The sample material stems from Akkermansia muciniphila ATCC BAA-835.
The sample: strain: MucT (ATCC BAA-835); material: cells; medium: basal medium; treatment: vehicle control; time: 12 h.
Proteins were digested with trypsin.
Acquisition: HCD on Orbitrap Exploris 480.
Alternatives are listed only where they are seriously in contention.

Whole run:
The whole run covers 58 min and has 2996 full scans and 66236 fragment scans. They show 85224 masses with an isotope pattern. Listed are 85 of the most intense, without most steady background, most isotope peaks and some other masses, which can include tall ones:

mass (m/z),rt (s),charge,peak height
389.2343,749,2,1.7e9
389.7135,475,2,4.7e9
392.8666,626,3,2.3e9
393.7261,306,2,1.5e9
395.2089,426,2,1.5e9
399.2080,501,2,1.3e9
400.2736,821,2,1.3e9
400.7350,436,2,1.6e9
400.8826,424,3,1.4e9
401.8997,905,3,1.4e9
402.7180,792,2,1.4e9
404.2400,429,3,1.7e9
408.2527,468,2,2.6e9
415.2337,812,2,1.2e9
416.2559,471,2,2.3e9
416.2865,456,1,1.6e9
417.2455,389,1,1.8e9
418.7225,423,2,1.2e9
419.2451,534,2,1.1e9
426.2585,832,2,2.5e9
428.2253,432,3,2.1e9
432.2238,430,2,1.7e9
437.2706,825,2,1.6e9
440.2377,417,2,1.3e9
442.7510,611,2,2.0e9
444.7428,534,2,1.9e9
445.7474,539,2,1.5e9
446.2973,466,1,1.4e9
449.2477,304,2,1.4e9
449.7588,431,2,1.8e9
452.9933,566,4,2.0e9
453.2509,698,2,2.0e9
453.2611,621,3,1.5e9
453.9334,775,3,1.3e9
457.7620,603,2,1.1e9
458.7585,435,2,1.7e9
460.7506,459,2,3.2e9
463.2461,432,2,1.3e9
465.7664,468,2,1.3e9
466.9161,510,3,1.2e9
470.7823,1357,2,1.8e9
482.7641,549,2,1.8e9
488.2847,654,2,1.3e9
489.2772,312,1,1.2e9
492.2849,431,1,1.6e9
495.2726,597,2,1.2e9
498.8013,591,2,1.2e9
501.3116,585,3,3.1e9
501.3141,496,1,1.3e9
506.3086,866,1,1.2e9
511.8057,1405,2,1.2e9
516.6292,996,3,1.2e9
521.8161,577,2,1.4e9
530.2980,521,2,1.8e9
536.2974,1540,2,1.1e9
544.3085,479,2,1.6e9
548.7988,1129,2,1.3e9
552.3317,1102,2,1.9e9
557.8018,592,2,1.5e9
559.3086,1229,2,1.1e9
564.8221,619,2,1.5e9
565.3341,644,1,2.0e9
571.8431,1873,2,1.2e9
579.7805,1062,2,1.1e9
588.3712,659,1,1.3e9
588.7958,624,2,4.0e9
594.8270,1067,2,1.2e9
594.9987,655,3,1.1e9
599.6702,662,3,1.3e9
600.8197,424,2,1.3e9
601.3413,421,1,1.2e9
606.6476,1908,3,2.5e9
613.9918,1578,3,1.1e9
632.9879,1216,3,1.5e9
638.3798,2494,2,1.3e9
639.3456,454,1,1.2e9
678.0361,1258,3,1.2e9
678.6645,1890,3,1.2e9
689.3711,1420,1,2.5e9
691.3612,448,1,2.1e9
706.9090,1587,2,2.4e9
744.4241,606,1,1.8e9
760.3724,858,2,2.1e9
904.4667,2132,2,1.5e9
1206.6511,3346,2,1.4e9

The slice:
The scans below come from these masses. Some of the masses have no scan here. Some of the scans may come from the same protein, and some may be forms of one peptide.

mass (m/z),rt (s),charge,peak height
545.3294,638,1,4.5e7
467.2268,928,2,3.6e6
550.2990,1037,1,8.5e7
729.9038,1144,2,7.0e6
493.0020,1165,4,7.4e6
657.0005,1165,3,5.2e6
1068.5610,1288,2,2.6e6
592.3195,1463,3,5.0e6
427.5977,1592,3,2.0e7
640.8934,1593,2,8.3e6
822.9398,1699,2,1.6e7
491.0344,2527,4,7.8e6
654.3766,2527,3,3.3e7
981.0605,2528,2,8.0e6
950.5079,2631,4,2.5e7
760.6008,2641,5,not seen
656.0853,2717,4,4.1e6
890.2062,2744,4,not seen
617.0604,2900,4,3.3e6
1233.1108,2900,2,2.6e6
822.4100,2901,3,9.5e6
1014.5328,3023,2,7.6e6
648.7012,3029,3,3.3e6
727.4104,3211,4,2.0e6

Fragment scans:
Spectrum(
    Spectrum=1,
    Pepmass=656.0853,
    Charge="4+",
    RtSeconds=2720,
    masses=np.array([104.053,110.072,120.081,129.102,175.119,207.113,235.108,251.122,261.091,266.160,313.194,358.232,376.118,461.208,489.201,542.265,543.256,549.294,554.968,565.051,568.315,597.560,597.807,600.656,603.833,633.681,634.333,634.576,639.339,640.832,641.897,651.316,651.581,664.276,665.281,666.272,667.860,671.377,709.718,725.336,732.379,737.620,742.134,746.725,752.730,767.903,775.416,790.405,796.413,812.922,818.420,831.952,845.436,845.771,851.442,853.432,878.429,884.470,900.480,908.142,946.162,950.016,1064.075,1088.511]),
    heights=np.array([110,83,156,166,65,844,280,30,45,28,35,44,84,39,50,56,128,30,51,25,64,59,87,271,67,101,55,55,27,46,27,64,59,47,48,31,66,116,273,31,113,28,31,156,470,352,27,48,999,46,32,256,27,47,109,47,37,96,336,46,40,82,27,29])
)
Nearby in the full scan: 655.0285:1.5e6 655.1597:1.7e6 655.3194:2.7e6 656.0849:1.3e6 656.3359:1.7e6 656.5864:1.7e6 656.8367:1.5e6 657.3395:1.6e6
Match: SFMEDLVHKAEQAGYAETLLGRR
Match probability: 99%
Protein: DNA polymerase I (polA, B2UNN5)
Ion assignments:
796.413  y21^3+
207.113  a2
752.730  y20^3+
767.903  y14^2+
900.480  y16^2+
235.108  b2
709.718  y19^3+
600.656  y16^3+
831.952  y15^2+
120.081  imm(F)
671.377  y18^3+
732.379  y13^2+
104.053  imm(M)
633.681  y17^3+
597.807  y21^4+ 13C
376.118  int MED
110.072  imm(H)
950.016  y17^2+
603.833  y11^2+
667.860  y12^2+
175.119  y1
568.315  y10^2+
597.560  y21^4+
651.581  parent-H2O^4+
554.968  y15^3+
489.201  int MEDL
845.771  y22^3+ 13C
261.091  int ME
358.232  y6^2+
266.160  int HK
1064.075  y19^2+
845.436  y22^3+

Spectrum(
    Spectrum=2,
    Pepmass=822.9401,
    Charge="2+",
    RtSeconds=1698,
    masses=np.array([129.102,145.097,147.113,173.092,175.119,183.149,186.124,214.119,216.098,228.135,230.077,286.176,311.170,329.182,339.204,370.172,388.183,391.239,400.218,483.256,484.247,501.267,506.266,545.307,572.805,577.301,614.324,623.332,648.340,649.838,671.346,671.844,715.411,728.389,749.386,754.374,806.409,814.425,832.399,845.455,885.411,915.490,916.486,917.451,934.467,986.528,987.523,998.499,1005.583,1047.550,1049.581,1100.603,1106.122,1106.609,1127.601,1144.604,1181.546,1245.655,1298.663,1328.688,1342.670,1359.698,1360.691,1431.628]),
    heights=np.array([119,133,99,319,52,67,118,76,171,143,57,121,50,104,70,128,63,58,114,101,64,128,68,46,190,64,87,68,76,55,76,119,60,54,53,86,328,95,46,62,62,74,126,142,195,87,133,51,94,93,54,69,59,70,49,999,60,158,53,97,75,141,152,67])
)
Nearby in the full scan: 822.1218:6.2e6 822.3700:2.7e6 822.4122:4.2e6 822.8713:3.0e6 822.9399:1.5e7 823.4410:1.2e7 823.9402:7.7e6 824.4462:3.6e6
Match: TAINTPIQGTAADMIK
Match probability: 99%
Protein: DNA polymerase I (polA, B2UNN5)
Ion assignments:
1144.604  y11
806.409  y8
173.092  b2
934.467  y9
572.805  y11^2+
216.098  int NT
1245.655  y12
1360.691  y13 13C
228.135  int IN
1359.698  y13
145.097  a2
501.267  b5
286.176  b3
671.844  y13-NH3^2+
129.102  y1-H2O
400.218  b4
329.182  int INT
483.256  b5-H2O
147.113  y1
814.425  parent-NH3^2+
1047.550  y10
614.324  y12-H2O^2+
648.340  y6
671.346  y13-H2O^2+
1342.670  y13-NH3
339.204  int PIQ
506.266  y4
623.332  y12^2+
577.301  y5
391.239  y3
749.386  y7
311.170  int INT-H2O
Further peaks fit a co-eluting peptide: NDSPMLAAEGISPSVR [z=2] - y1 175.119, b2 230.077, y5 545.307, y7 715.411, y9 915.490, y10 986.528

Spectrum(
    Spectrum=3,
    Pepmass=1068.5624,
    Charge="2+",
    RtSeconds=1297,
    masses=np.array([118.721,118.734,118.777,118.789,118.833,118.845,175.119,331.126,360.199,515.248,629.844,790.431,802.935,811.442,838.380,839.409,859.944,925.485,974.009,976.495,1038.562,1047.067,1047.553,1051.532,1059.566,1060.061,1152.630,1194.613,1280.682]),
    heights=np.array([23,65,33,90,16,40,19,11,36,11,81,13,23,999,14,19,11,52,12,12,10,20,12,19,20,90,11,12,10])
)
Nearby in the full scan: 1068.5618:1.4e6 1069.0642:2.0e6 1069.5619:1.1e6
Match: LASQDPNLQNIPVRTEQGR
Match probability: 90%
Protein: DNA polymerase I (polA, B2UNN5)
Ion assignments:
811.442  y14^2+
925.485  y8-NH3
360.199  y3
802.935  y14-NH3^2+
1059.566  parent-H2O^2+
175.119  y1
976.495  y17^2+
1194.613  b11
515.248  b5
859.944  y15-H2O^2+
331.126  int SQD
1038.562  y9-NH3
1280.682  y11-NH3

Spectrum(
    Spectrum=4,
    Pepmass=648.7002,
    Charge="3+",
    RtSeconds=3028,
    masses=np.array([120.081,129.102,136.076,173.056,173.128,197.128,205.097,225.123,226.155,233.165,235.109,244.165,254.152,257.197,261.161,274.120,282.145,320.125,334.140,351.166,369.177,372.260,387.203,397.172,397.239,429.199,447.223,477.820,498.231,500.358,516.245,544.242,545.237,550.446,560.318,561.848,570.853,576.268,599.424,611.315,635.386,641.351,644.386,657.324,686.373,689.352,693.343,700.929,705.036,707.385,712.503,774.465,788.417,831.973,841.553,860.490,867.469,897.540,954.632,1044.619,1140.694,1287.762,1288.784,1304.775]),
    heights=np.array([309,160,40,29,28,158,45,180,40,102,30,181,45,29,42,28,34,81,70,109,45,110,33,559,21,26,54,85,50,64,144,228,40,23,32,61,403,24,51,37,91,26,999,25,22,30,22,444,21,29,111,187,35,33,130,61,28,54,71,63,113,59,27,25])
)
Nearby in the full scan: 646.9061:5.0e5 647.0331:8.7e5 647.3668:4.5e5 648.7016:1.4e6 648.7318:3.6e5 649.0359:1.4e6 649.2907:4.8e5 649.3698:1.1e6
Match: (-17.03)-QLGDFLFGELELVKKPK
Match probability: 99%
Protein: DNA polymerase I (polA, B2UNN5)
Ion assignments:
644.386  y11^2+
397.172  b4
700.929  y12^2+
570.853  y10^2+
120.081  imm(F)
544.242  b5
774.465  y13^2+
244.165  y2
225.123  b2
129.102  y1-H2O
197.128  a2
516.245  a5
841.553  y7
1140.694  y10
712.503  y6
372.260  y3
233.165  int FL-CO
635.386  y11-H2O^2+
477.820  y8^2+
320.125  int GDF
954.632  y8
334.140  int FGE
500.358  y4
561.848  y10-H2O^2+
860.490  y15^2+
1287.762  y11
447.223  int LFGE
599.424  y5
254.152  a3
369.177  a4
205.097  int FG
261.161  int FL
226.155  y2-H2O
282.145  b3
831.973  y14^2+
257.197  int KK
173.056  int GD
429.199  int GELE
657.324  b6

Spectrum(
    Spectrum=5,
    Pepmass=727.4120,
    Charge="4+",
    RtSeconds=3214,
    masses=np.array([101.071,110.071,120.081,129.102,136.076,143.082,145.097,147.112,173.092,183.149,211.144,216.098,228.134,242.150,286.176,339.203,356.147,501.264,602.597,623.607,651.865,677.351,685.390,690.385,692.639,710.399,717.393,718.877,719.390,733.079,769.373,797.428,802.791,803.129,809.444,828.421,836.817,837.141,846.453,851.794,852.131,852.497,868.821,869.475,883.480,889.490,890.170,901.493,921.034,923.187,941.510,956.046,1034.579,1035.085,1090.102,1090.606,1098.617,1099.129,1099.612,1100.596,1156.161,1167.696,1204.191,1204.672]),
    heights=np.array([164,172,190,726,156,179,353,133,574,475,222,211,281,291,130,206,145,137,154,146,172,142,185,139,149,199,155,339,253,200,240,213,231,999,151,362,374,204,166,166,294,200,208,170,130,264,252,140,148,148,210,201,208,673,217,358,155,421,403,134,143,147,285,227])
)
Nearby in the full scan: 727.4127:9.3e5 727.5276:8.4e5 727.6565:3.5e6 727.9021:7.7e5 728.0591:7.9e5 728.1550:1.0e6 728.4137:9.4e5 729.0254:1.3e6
Against scan 2, this peptide measures about 1261.75 Da heavier. Shared peaks include scan 2's b2, b3, b5 and y1.
Match: TAINTPIQGTAADMIKIAMIHVDKLLK
Match probability: 90%
Protein: DNA polymerase I (polA, B2UNN5)
Ion assignments:
129.102  y1-H2O
173.092  b2
1090.606  y20-NH3^2+ 13C
145.097  a2
802.791  y22^3+
1090.102  y20-NH3^2+
1034.579  y19^2+
110.071  imm(H)
101.071  imm(Q)
1098.617  y20^2+
1167.696  y10
501.264  b5
147.112  y1
286.176  b3

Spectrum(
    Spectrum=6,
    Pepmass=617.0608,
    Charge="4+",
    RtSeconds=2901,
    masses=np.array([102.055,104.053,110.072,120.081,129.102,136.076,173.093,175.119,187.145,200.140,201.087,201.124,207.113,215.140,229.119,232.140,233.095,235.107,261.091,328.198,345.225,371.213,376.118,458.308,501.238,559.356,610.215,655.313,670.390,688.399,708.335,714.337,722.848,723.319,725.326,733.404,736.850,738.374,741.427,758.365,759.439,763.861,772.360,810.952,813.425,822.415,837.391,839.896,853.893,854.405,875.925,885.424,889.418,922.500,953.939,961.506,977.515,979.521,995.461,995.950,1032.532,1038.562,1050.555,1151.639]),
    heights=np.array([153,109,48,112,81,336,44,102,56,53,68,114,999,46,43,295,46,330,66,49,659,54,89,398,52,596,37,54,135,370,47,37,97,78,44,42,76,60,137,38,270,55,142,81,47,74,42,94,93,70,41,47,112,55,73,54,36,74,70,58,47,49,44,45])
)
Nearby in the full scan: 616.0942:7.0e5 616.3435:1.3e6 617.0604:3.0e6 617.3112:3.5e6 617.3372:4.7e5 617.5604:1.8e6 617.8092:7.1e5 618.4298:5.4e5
Match: SFMEDLVHKAEQAGYAETLLGR
Match probability: 99%
Protein: DNA polymerase I (polA, B2UNN5)
Ion assignments:
207.113  a2
345.225  y3
559.356  y5
458.308  y4
688.399  y6
136.076  imm(Y)
235.107  b2
232.140  y2
759.439  y7
102.055  imm(E)
772.360  b14^2+
741.427  y7-H2O
670.390  y6-H2O
201.124  int DL-CO
120.081  imm(F)
889.418  b16^2+
104.053  imm(M)
175.119  y1
853.893  b15^2+
376.118  int MED
822.415  parent^3+
979.521  y9
953.939  b17^2+
995.461  b18-H2O^2+
201.087  int AE
261.091  int ME
995.950  b18-NH3^2+
187.145  int TL-CO
922.500  y8
961.506  y9-H2O
371.213  y7-H2O^2+
200.140  int KA
328.198  y3-NH3
110.072  imm(H)
813.425  y15-H2O^2+
708.335  b12^2+
215.140  int TL
233.095  int ME-CO
173.093  int AE-CO
1050.555  y10
229.119  int DL
610.215  b5
977.515  y18-NH3^2+

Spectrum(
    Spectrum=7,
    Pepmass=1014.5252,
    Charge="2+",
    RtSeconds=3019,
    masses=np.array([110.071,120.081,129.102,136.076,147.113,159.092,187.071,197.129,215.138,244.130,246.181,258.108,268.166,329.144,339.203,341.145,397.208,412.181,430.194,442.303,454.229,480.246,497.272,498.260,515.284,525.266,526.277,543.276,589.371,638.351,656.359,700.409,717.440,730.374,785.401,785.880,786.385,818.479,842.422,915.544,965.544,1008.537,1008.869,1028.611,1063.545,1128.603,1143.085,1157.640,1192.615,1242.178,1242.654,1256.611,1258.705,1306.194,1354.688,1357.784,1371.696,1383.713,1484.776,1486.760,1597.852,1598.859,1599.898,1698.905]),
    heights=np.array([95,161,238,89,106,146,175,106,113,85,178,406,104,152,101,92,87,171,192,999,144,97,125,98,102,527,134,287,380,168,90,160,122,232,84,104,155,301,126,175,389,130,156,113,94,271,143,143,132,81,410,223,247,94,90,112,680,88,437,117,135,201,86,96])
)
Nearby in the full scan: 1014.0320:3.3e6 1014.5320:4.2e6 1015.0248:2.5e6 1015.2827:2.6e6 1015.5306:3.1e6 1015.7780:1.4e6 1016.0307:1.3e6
Match: GEAATLIENYFTQFPVVK selected as M+1
Match probability: 99%
Protein: DNA polymerase I (polA, B2UNN5)
Ion assignments:
442.303  y4
1371.696  y11
525.266  b6-H2O
1484.776  y12
1242.654  y10
258.108  b3
965.544  y8
589.371  y5
818.479  y7
543.276  b6
1128.603  y9
129.102  y1-H2O
1598.859  y13 13C
430.194  b5
246.181  y2
187.071  b2
412.181  b5-H2O
638.351  b7-H2O
120.081  imm(F)
700.409  y6-NH3
329.144  b4
1597.852  y13
717.440  y6
215.138  int TL
197.129  int PV
147.113  y1
515.284  a6
1698.905  y14
656.359  b7
136.076  imm(Y)
244.130  int AAT
785.401  b8

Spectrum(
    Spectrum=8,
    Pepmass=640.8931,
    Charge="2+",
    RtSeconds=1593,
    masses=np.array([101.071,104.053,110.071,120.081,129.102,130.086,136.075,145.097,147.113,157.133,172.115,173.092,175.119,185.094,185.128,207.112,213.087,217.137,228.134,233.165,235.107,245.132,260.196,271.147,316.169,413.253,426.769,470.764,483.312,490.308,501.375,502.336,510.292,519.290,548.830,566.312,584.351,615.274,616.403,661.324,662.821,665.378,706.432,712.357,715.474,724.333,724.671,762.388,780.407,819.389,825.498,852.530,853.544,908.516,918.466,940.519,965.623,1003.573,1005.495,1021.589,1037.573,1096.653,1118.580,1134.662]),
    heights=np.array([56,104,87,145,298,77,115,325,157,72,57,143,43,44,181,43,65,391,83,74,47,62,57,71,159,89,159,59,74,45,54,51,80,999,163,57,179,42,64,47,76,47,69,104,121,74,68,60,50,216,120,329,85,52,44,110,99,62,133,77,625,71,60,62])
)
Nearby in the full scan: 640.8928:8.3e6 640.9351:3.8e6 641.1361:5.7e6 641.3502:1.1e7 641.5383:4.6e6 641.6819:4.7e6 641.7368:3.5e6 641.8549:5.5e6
Match: IAMIHVDKLLK
Match probability: 99%
Protein: DNA polymerase I (polA, B2UNN5)
Ion assignments:
852.530  y7
129.102  y1-H2O
185.128  b2
584.351  y10^2+
548.830  y9^2+
426.769  y7^2+
316.169  b3
147.113  y1
715.474  y6
104.053  imm(M)
965.623  y8
110.071  imm(H)
130.086  y1-NH3
1021.589  b9
483.312  y8^2+
157.133  a2
1096.653  y9
616.403  y5
1134.662  b10
1003.573  b9-H2O
260.196  y2
566.312  b5
501.375  y4
780.407  b7
665.378  b6
Further peaks fit a co-eluting peptide: TAGGLFLPDTAKEKPQEAEVISVGTGGRDEK [z=5] - b2 173.092, y6 661.324, y9 918.466, y10 1005.495, y11 1118.580

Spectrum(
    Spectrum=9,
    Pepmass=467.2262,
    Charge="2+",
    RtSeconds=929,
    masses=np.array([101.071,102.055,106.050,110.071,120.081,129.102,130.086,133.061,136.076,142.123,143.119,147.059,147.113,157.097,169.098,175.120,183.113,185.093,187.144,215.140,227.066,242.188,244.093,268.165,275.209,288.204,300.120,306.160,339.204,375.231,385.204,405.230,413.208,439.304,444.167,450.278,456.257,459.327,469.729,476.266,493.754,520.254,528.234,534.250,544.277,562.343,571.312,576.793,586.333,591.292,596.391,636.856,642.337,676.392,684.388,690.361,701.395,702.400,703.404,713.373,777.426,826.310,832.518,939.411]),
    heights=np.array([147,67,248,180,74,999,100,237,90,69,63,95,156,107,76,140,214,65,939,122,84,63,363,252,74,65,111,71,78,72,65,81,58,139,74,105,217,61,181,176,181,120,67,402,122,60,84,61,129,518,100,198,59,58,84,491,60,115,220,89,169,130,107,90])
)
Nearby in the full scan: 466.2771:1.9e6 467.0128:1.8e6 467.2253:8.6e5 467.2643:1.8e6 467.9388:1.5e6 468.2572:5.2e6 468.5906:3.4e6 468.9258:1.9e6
Match: DQVDAVMR
Match probability: 99%
Protein: DNA polymerase I (polA, B2UNN5)
Ion assignments:
591.292  y5
690.361  y6
244.093  b2
476.266  y4
101.071  imm(Q)
175.120  y1
227.066  b2-NH3
405.230  y3
306.160  y2

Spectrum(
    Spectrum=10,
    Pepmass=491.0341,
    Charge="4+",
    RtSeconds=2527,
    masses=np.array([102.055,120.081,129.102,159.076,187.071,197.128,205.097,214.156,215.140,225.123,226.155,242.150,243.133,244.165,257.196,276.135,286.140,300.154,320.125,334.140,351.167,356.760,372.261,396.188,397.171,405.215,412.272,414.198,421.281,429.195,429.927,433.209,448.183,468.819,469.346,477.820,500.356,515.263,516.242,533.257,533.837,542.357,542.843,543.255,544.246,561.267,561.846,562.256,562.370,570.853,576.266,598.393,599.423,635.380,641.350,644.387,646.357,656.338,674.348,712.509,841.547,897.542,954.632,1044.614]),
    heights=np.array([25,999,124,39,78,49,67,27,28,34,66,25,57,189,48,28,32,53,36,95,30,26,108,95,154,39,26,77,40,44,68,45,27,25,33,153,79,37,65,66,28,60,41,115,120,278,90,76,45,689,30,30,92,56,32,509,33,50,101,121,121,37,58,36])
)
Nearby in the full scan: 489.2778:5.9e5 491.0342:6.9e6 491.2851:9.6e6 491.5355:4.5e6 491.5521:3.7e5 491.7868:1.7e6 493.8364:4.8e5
Compared with scan 4, this peptide measures about 17.03 Da heavier. The peaks in common include that scan's y4, y5, y6, y7, y8, y8^2+, y10^2+ and y11^2+. Moved by the same mass: that scan's b2 to 242.150, b4 to 414.198, b5 to 561.267, b6 to 674.348.
Match: QLGDFLFGELELVKKPK
Match probability: 99%
Protein: DNA polymerase I (polA, B2UNN5)
Ion assignments:
120.081  imm(F)
570.853  y10^2+
644.387  y11^2+
561.267  b5
244.165  y2
397.171  b4-NH3
477.820  y8^2+
129.102  y1-H2O
841.547  y7
712.509  y6
544.246  b5-NH3
543.255  b5-H2O
372.261  y3
674.348  b6
334.140  int FGE
396.188  b4-H2O
599.423  y5
561.846  y10-H2O^2+
500.356  y4
187.071  int GE
414.198  b4
429.927  y11^3+
205.097  int FG
226.155  y2-H2O
954.632  y8
243.133  int EL
635.380  y11-H2O^2+
300.154  int GEL
656.338  b6-H2O
257.196  int KK
433.209  int LGDF
429.195  int GELE
421.281  y7^2+
159.076  int GE-CO
320.125  int GDF
225.123  b2-NH3
646.357  a6
469.346  int LVKK
286.140  int LGD
215.140  int EL-CO
214.156  a2
356.760  y6^2+
412.272  y7-H2O^2+
468.819  y8-H2O^2+
102.055  imm(E)
242.150  b2

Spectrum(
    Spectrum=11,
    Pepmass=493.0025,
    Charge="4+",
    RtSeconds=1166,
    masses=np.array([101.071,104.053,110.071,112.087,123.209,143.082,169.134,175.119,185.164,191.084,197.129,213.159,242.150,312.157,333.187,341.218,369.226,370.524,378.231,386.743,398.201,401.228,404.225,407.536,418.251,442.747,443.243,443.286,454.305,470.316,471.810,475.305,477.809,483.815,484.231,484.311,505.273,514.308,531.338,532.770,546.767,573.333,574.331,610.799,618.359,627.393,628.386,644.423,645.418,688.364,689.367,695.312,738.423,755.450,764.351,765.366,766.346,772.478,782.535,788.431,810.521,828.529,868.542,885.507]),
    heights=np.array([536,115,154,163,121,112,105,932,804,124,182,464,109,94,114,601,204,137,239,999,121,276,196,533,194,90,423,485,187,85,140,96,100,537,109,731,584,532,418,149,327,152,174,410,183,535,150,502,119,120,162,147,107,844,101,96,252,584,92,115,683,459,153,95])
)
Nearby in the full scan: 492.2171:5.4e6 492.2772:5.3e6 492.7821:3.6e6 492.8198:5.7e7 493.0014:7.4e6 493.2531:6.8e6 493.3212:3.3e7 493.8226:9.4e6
Match: DGRIHTQFHQMLTATGR
Match probability: 90%
Protein: DNA polymerase I (polA, B2UNN5)
Ion assignments:
175.119  y1
505.273  y5
101.071  imm(Q)
407.536  b10^3+
610.799  b10^2+
546.767  b9^2+
404.225  y4
618.359  y6
112.087  imm(R-NH3)
110.071  imm(H)
104.053  imm(M)
333.187  y3
Further peaks fit a co-eluting peptide: VLQILSRR [z=2] - b2 213.159, b3 341.218, y3 418.251, b4 454.305, y4 531.338, y5 644.423, y6 772.478, b7 810.521

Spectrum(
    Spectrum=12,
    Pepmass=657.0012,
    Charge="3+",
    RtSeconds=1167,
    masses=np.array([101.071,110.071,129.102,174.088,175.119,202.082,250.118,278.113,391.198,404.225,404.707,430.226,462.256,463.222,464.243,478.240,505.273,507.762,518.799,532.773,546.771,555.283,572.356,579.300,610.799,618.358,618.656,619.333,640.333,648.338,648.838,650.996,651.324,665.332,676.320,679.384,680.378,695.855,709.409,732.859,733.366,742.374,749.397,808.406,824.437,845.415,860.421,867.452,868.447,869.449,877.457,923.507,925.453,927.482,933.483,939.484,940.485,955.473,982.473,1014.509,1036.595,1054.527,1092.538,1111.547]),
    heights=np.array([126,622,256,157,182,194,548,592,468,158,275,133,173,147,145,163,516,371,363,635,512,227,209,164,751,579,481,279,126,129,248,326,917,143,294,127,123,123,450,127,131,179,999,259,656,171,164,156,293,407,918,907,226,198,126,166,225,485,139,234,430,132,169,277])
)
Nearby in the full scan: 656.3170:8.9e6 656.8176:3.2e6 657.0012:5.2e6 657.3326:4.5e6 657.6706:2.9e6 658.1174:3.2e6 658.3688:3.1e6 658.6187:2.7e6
The same neutral mass as scan 11, in a different charge state and at about the same time. Shared peaks include scan 11's b9^2+, b10^2+, y1, y4, y5 and y6.
Match: DGRIHTQFHQMLTATGR
Match probability: 99%
Protein: DNA polymerase I (polA, B2UNN5)
Ion assignments:
749.397  y7
877.457  y8
651.324  parent-NH3^3+
610.799  b10^2+
110.071  imm(H)
618.358  y6
505.273  y5
546.771  b9^2+
955.473  b8
618.656  y16^3+
507.762  y9^2+
650.996  parent-H2O^3+
676.320  b11^2+
404.707  b7^2+
808.406  b7
1014.509  y9
927.482  y16^2+
175.119  y1
1092.538  b9
579.300  b5
478.240  b8^2+
404.225  y4
430.226  y8-H2O^2+
733.366  b12^2+ 13C
732.859  b12^2+
101.071  imm(Q)
695.855  y12^2+

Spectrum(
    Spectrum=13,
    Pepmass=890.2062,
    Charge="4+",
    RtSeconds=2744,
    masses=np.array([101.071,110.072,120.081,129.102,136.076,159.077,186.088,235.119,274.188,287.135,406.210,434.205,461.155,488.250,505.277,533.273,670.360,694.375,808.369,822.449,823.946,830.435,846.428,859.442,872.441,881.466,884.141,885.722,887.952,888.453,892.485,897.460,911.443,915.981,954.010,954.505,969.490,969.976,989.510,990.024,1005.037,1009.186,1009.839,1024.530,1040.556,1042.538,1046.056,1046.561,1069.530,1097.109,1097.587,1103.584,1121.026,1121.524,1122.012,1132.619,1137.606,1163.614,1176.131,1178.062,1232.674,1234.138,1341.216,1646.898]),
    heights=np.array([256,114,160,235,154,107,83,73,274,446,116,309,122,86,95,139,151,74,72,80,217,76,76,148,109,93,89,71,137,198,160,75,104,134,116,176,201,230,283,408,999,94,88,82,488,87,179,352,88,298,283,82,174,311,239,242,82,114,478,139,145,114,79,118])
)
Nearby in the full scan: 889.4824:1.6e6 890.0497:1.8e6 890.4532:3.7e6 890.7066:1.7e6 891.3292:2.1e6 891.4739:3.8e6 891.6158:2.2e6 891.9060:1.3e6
Match: TGQFVTDEDTLSALAPQHPIIADILAYRENMK
Match probability: 90%
Protein: DNA polymerase I (polA, B2UNN5)
Ion assignments:
1005.037  y17^2+
1040.556  y18^2+
1176.131  y21^2+
287.135  b3
434.205  b4
1097.109  y19^2+
101.071  imm(Q)
1132.619  y20^2+
129.102  y1-H2O
823.946  y14^2+
892.485  y15^2+
120.081  imm(F)
136.076  imm(Y)
670.360  y17^3+
1232.674  y22^2+
533.273  b5
461.155  int TDED
1646.898  y14
406.210  a4
110.072  imm(H)
159.077  b2
911.443  y7
505.277  a5
1009.186  y27^3+
186.088  int GQ
1137.606  y9
1024.530  y8
235.119  int HP

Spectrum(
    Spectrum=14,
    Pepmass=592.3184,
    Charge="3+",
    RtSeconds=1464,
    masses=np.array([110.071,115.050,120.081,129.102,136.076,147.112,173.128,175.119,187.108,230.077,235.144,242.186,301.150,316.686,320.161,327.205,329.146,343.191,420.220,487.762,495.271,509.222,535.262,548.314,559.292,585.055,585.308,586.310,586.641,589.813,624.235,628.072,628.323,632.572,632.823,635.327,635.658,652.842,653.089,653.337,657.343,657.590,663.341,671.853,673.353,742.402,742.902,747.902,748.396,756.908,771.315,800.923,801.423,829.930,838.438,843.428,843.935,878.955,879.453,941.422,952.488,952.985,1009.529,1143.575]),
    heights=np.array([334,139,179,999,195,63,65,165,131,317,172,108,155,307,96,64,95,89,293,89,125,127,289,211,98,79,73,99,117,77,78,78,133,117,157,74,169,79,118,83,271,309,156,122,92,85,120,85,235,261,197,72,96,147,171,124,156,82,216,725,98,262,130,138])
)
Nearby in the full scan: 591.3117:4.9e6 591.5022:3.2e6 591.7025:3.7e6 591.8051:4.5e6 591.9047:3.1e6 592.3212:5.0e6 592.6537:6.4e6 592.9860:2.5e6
Match: VYGIPRDQVDAVMRR
Match probability: 99%
Protein: DNA polymerase I (polA, B2UNN5)
Ion assignments:
316.686  y5^2+
657.343  b12^2+
756.908  y13^2+
748.396  y13-NH3^2+
136.076  imm(Y)
235.144  a2
838.438  y14^2+
175.119  y1
663.341  y11-NH3^2+
829.930  y14-NH3^2+
1143.575  b10
671.853  y11^2+
586.641  parent-NH3^3+
586.310  parent-H2O^3+
559.292  y14^3+
801.423  b7
320.161  b3
487.762  y8^2+
747.902  y13-H2O^2+
800.923  b14^2+
Further peaks fit a co-eluting peptide: GGDVVGDHTVIFASDGERLELTHKASSR [z=5] - b2 115.050, b3 230.077, b4 329.146, y4 420.220, y5 548.314

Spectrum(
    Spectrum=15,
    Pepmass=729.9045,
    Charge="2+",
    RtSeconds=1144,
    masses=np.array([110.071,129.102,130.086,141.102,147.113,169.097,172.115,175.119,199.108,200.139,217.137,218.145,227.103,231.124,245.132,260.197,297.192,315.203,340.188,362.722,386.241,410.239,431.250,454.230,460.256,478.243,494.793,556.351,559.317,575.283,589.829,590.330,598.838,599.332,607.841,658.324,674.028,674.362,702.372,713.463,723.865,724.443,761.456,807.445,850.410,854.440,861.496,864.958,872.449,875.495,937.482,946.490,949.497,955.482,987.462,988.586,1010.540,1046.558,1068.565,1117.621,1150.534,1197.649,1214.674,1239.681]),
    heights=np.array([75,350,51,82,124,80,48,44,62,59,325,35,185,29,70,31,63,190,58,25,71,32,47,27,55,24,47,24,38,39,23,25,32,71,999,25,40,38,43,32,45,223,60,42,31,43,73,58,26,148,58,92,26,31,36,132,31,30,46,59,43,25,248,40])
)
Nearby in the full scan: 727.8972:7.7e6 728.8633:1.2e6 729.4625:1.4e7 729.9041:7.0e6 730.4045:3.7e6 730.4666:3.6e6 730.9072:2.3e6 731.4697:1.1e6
Match: MIPEINSANKTIK
Match probability: 99%
Protein: DNA polymerase I (polA, B2UNN5)
Ion assignments:
607.841  y11^2+
129.102  y1-H2O
217.137  a2
1214.674  y11
227.103  int PE
875.495  y8
988.586  y9
147.113  y1
599.332  y11-NH3^2+
245.132  b2
199.108  int PE-CO
761.456  y7
1117.621  y10
340.188  int IPE
130.086  y1-NH3
494.793  y9^2+
559.317  y10^2+
598.838  y11-H2O^2+
260.197  y2
454.230  int PEIN
1197.649  y11-NH3

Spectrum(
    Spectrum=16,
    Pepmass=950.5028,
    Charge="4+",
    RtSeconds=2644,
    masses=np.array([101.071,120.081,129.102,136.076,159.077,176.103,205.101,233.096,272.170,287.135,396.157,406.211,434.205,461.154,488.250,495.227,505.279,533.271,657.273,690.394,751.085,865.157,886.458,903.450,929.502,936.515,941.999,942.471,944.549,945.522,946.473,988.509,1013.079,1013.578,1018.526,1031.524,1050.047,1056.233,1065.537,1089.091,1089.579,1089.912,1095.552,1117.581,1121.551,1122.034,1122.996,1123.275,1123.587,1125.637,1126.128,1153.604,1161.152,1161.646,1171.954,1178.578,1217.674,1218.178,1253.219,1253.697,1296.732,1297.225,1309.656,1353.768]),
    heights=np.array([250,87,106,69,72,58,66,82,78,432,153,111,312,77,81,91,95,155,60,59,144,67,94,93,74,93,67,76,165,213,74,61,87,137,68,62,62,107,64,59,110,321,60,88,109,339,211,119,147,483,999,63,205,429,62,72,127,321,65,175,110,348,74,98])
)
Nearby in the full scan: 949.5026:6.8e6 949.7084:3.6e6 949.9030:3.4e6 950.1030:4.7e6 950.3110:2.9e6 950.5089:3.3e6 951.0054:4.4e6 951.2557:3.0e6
Compared with scan 13, the neutral mass is about 241.19 Da heavier. The peaks in common include scan 13's b2, b3, b4 and b5. Shifted by that mass, divided by the ion's charge: scan 13's y14^2+ to 944.549 (y16^2+ here), y15^2+ to 1013.079 (y17^2+ here), y17^2+ to 1125.637 (y19^2+ here), y18^2+ to 1161.152 (y20^2+ here), y20^2+ to 1253.219 (y22^2+ here).
Match: TGQFVTDEDTLSALAPQHPIIADILAYRENMKLK
Match probability: 90%
Protein: DNA polymerase I (polA, B2UNN5)
Ion assignments:
1125.637  y19^2+
287.135  b3
1161.646  y20^2+ 13C
1089.912  y29^3+ 13C
1218.178  y21^2+ 13C
434.205  b4
101.071  imm(Q)
1161.152  y20^2+
944.549  y16^2+
533.271  b5
1013.578  y17^2+ 13C
1217.674  y21^2+
406.211  a4
1296.732  y23^2+
1089.579  y29^3+
1056.233  b29^3+
129.102  y1-H2O
505.279  a5
1013.079  y17^2+
120.081  imm(F)
461.154  int TDED
159.077  b2
136.076  imm(Y)
1253.219  y22^2+
1153.604  b22^2+

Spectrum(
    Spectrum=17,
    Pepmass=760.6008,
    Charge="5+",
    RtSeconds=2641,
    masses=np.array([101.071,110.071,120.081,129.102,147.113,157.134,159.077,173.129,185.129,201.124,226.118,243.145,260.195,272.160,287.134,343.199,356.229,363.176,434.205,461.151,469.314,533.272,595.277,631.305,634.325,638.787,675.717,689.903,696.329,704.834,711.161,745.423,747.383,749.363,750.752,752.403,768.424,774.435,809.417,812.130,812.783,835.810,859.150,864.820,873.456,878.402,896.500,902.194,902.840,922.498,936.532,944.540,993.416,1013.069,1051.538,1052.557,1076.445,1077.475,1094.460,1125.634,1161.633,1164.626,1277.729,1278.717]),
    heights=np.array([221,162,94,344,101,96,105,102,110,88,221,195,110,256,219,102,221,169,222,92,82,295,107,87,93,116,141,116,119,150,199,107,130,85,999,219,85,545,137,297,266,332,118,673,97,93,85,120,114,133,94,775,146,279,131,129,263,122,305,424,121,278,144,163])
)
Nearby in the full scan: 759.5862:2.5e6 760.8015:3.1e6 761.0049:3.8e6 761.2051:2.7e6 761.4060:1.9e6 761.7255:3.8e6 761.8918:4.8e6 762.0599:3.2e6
The same neutral mass as scan 16, in a different charge state and at about the same time. Shared peaks include that scan's b2, b3, b4, b5, y16^2+, y17^2+ and y19^2+.
Match: TGQFVTDEDTLSALAPQHPIIADILAYRENMKLK
Match probability: 99%
Protein: DNA polymerase I (polA, B2UNN5)
Ion assignments:
750.752  y19^3+
944.540  y16^2+
864.820  y23^3+
774.435  y20^3+
1125.634  y19^2+
129.102  y1-H2O
835.810  y22^3+
1094.460  b10
812.130  y21^3+
533.272  b5
1013.069  y17^2+
1076.445  b10-H2O
272.160  int LSA
434.205  b4
226.118  int PQ
101.071  imm(Q)
287.134  b3
363.176  int PQH
110.071  imm(H)
993.416  b9
675.717  y17^3+
689.903  y11^2+
185.129  int AL
260.195  y2
159.077  b2
343.199  int SALA
173.129  int VT-CO
147.113  y1
157.134  int AL-CO
120.081  imm(F)
878.402  b8
634.325  b6
461.151  int TDED
201.124  int VT

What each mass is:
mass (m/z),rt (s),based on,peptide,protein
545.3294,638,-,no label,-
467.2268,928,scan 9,DQVDAVMR,polA
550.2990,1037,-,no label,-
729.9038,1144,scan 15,MIPEINSANKTIK,polA
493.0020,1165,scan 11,DGRIHTQFHQMLTATGR,polA
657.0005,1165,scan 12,DGRIHTQFHQMLTATGR,polA
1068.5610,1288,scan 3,LASQDPNLQNIPVRTEQGR,polA
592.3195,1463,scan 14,VYGIPRDQVDAVMRR,polA
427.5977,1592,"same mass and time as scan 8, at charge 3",IAMIHVDKLLK,polA
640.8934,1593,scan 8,IAMIHVDKLLK,polA
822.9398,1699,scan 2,TAINTPIQGTAADMIK,polA
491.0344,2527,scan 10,QLGDFLFGELELVKKPK,polA
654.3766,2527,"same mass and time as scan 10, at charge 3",QLGDFLFGELELVKKPK,polA
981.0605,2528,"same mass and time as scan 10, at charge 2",QLGDFLFGELELVKKPK,polA
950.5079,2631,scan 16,TGQFVTDEDTLSALAPQHPIIADILAYRENMKLK,polA
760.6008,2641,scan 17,TGQFVTDEDTLSALAPQHPIIADILAYRENMKLK,polA
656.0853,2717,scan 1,SFMEDLVHKAEQAGYAETLLGRR,polA
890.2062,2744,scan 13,TGQFVTDEDTLSALAPQHPIIADILAYRENMK,polA
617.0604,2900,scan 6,SFMEDLVHKAEQAGYAETLLGR,polA
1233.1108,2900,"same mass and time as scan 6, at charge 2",SFMEDLVHKAEQAGYAETLLGR,polA
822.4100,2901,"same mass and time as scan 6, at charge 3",SFMEDLVHKAEQAGYAETLLGR,polA
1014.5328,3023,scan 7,GEAATLIENYFTQFPVVK selected as M+1,polA
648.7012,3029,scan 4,(-17.03)-QLGDFLFGELELVKKPK,polA
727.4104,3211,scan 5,TAINTPIQGTAADMIKIAMIHVDKLLK,polA

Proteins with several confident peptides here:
- Scans 1, 2, 3, 4, 5, 6, 7, 8, 9, 10, 11, 12, 13, 14, 15, 16 and 17: 14 peptides of DNA polymerase I (polA, B2UNN5). These scans cover residues 601-617, 621-654, 669-704, 759-773, 800-840, 842-854 and 860-886 of its 945 residues.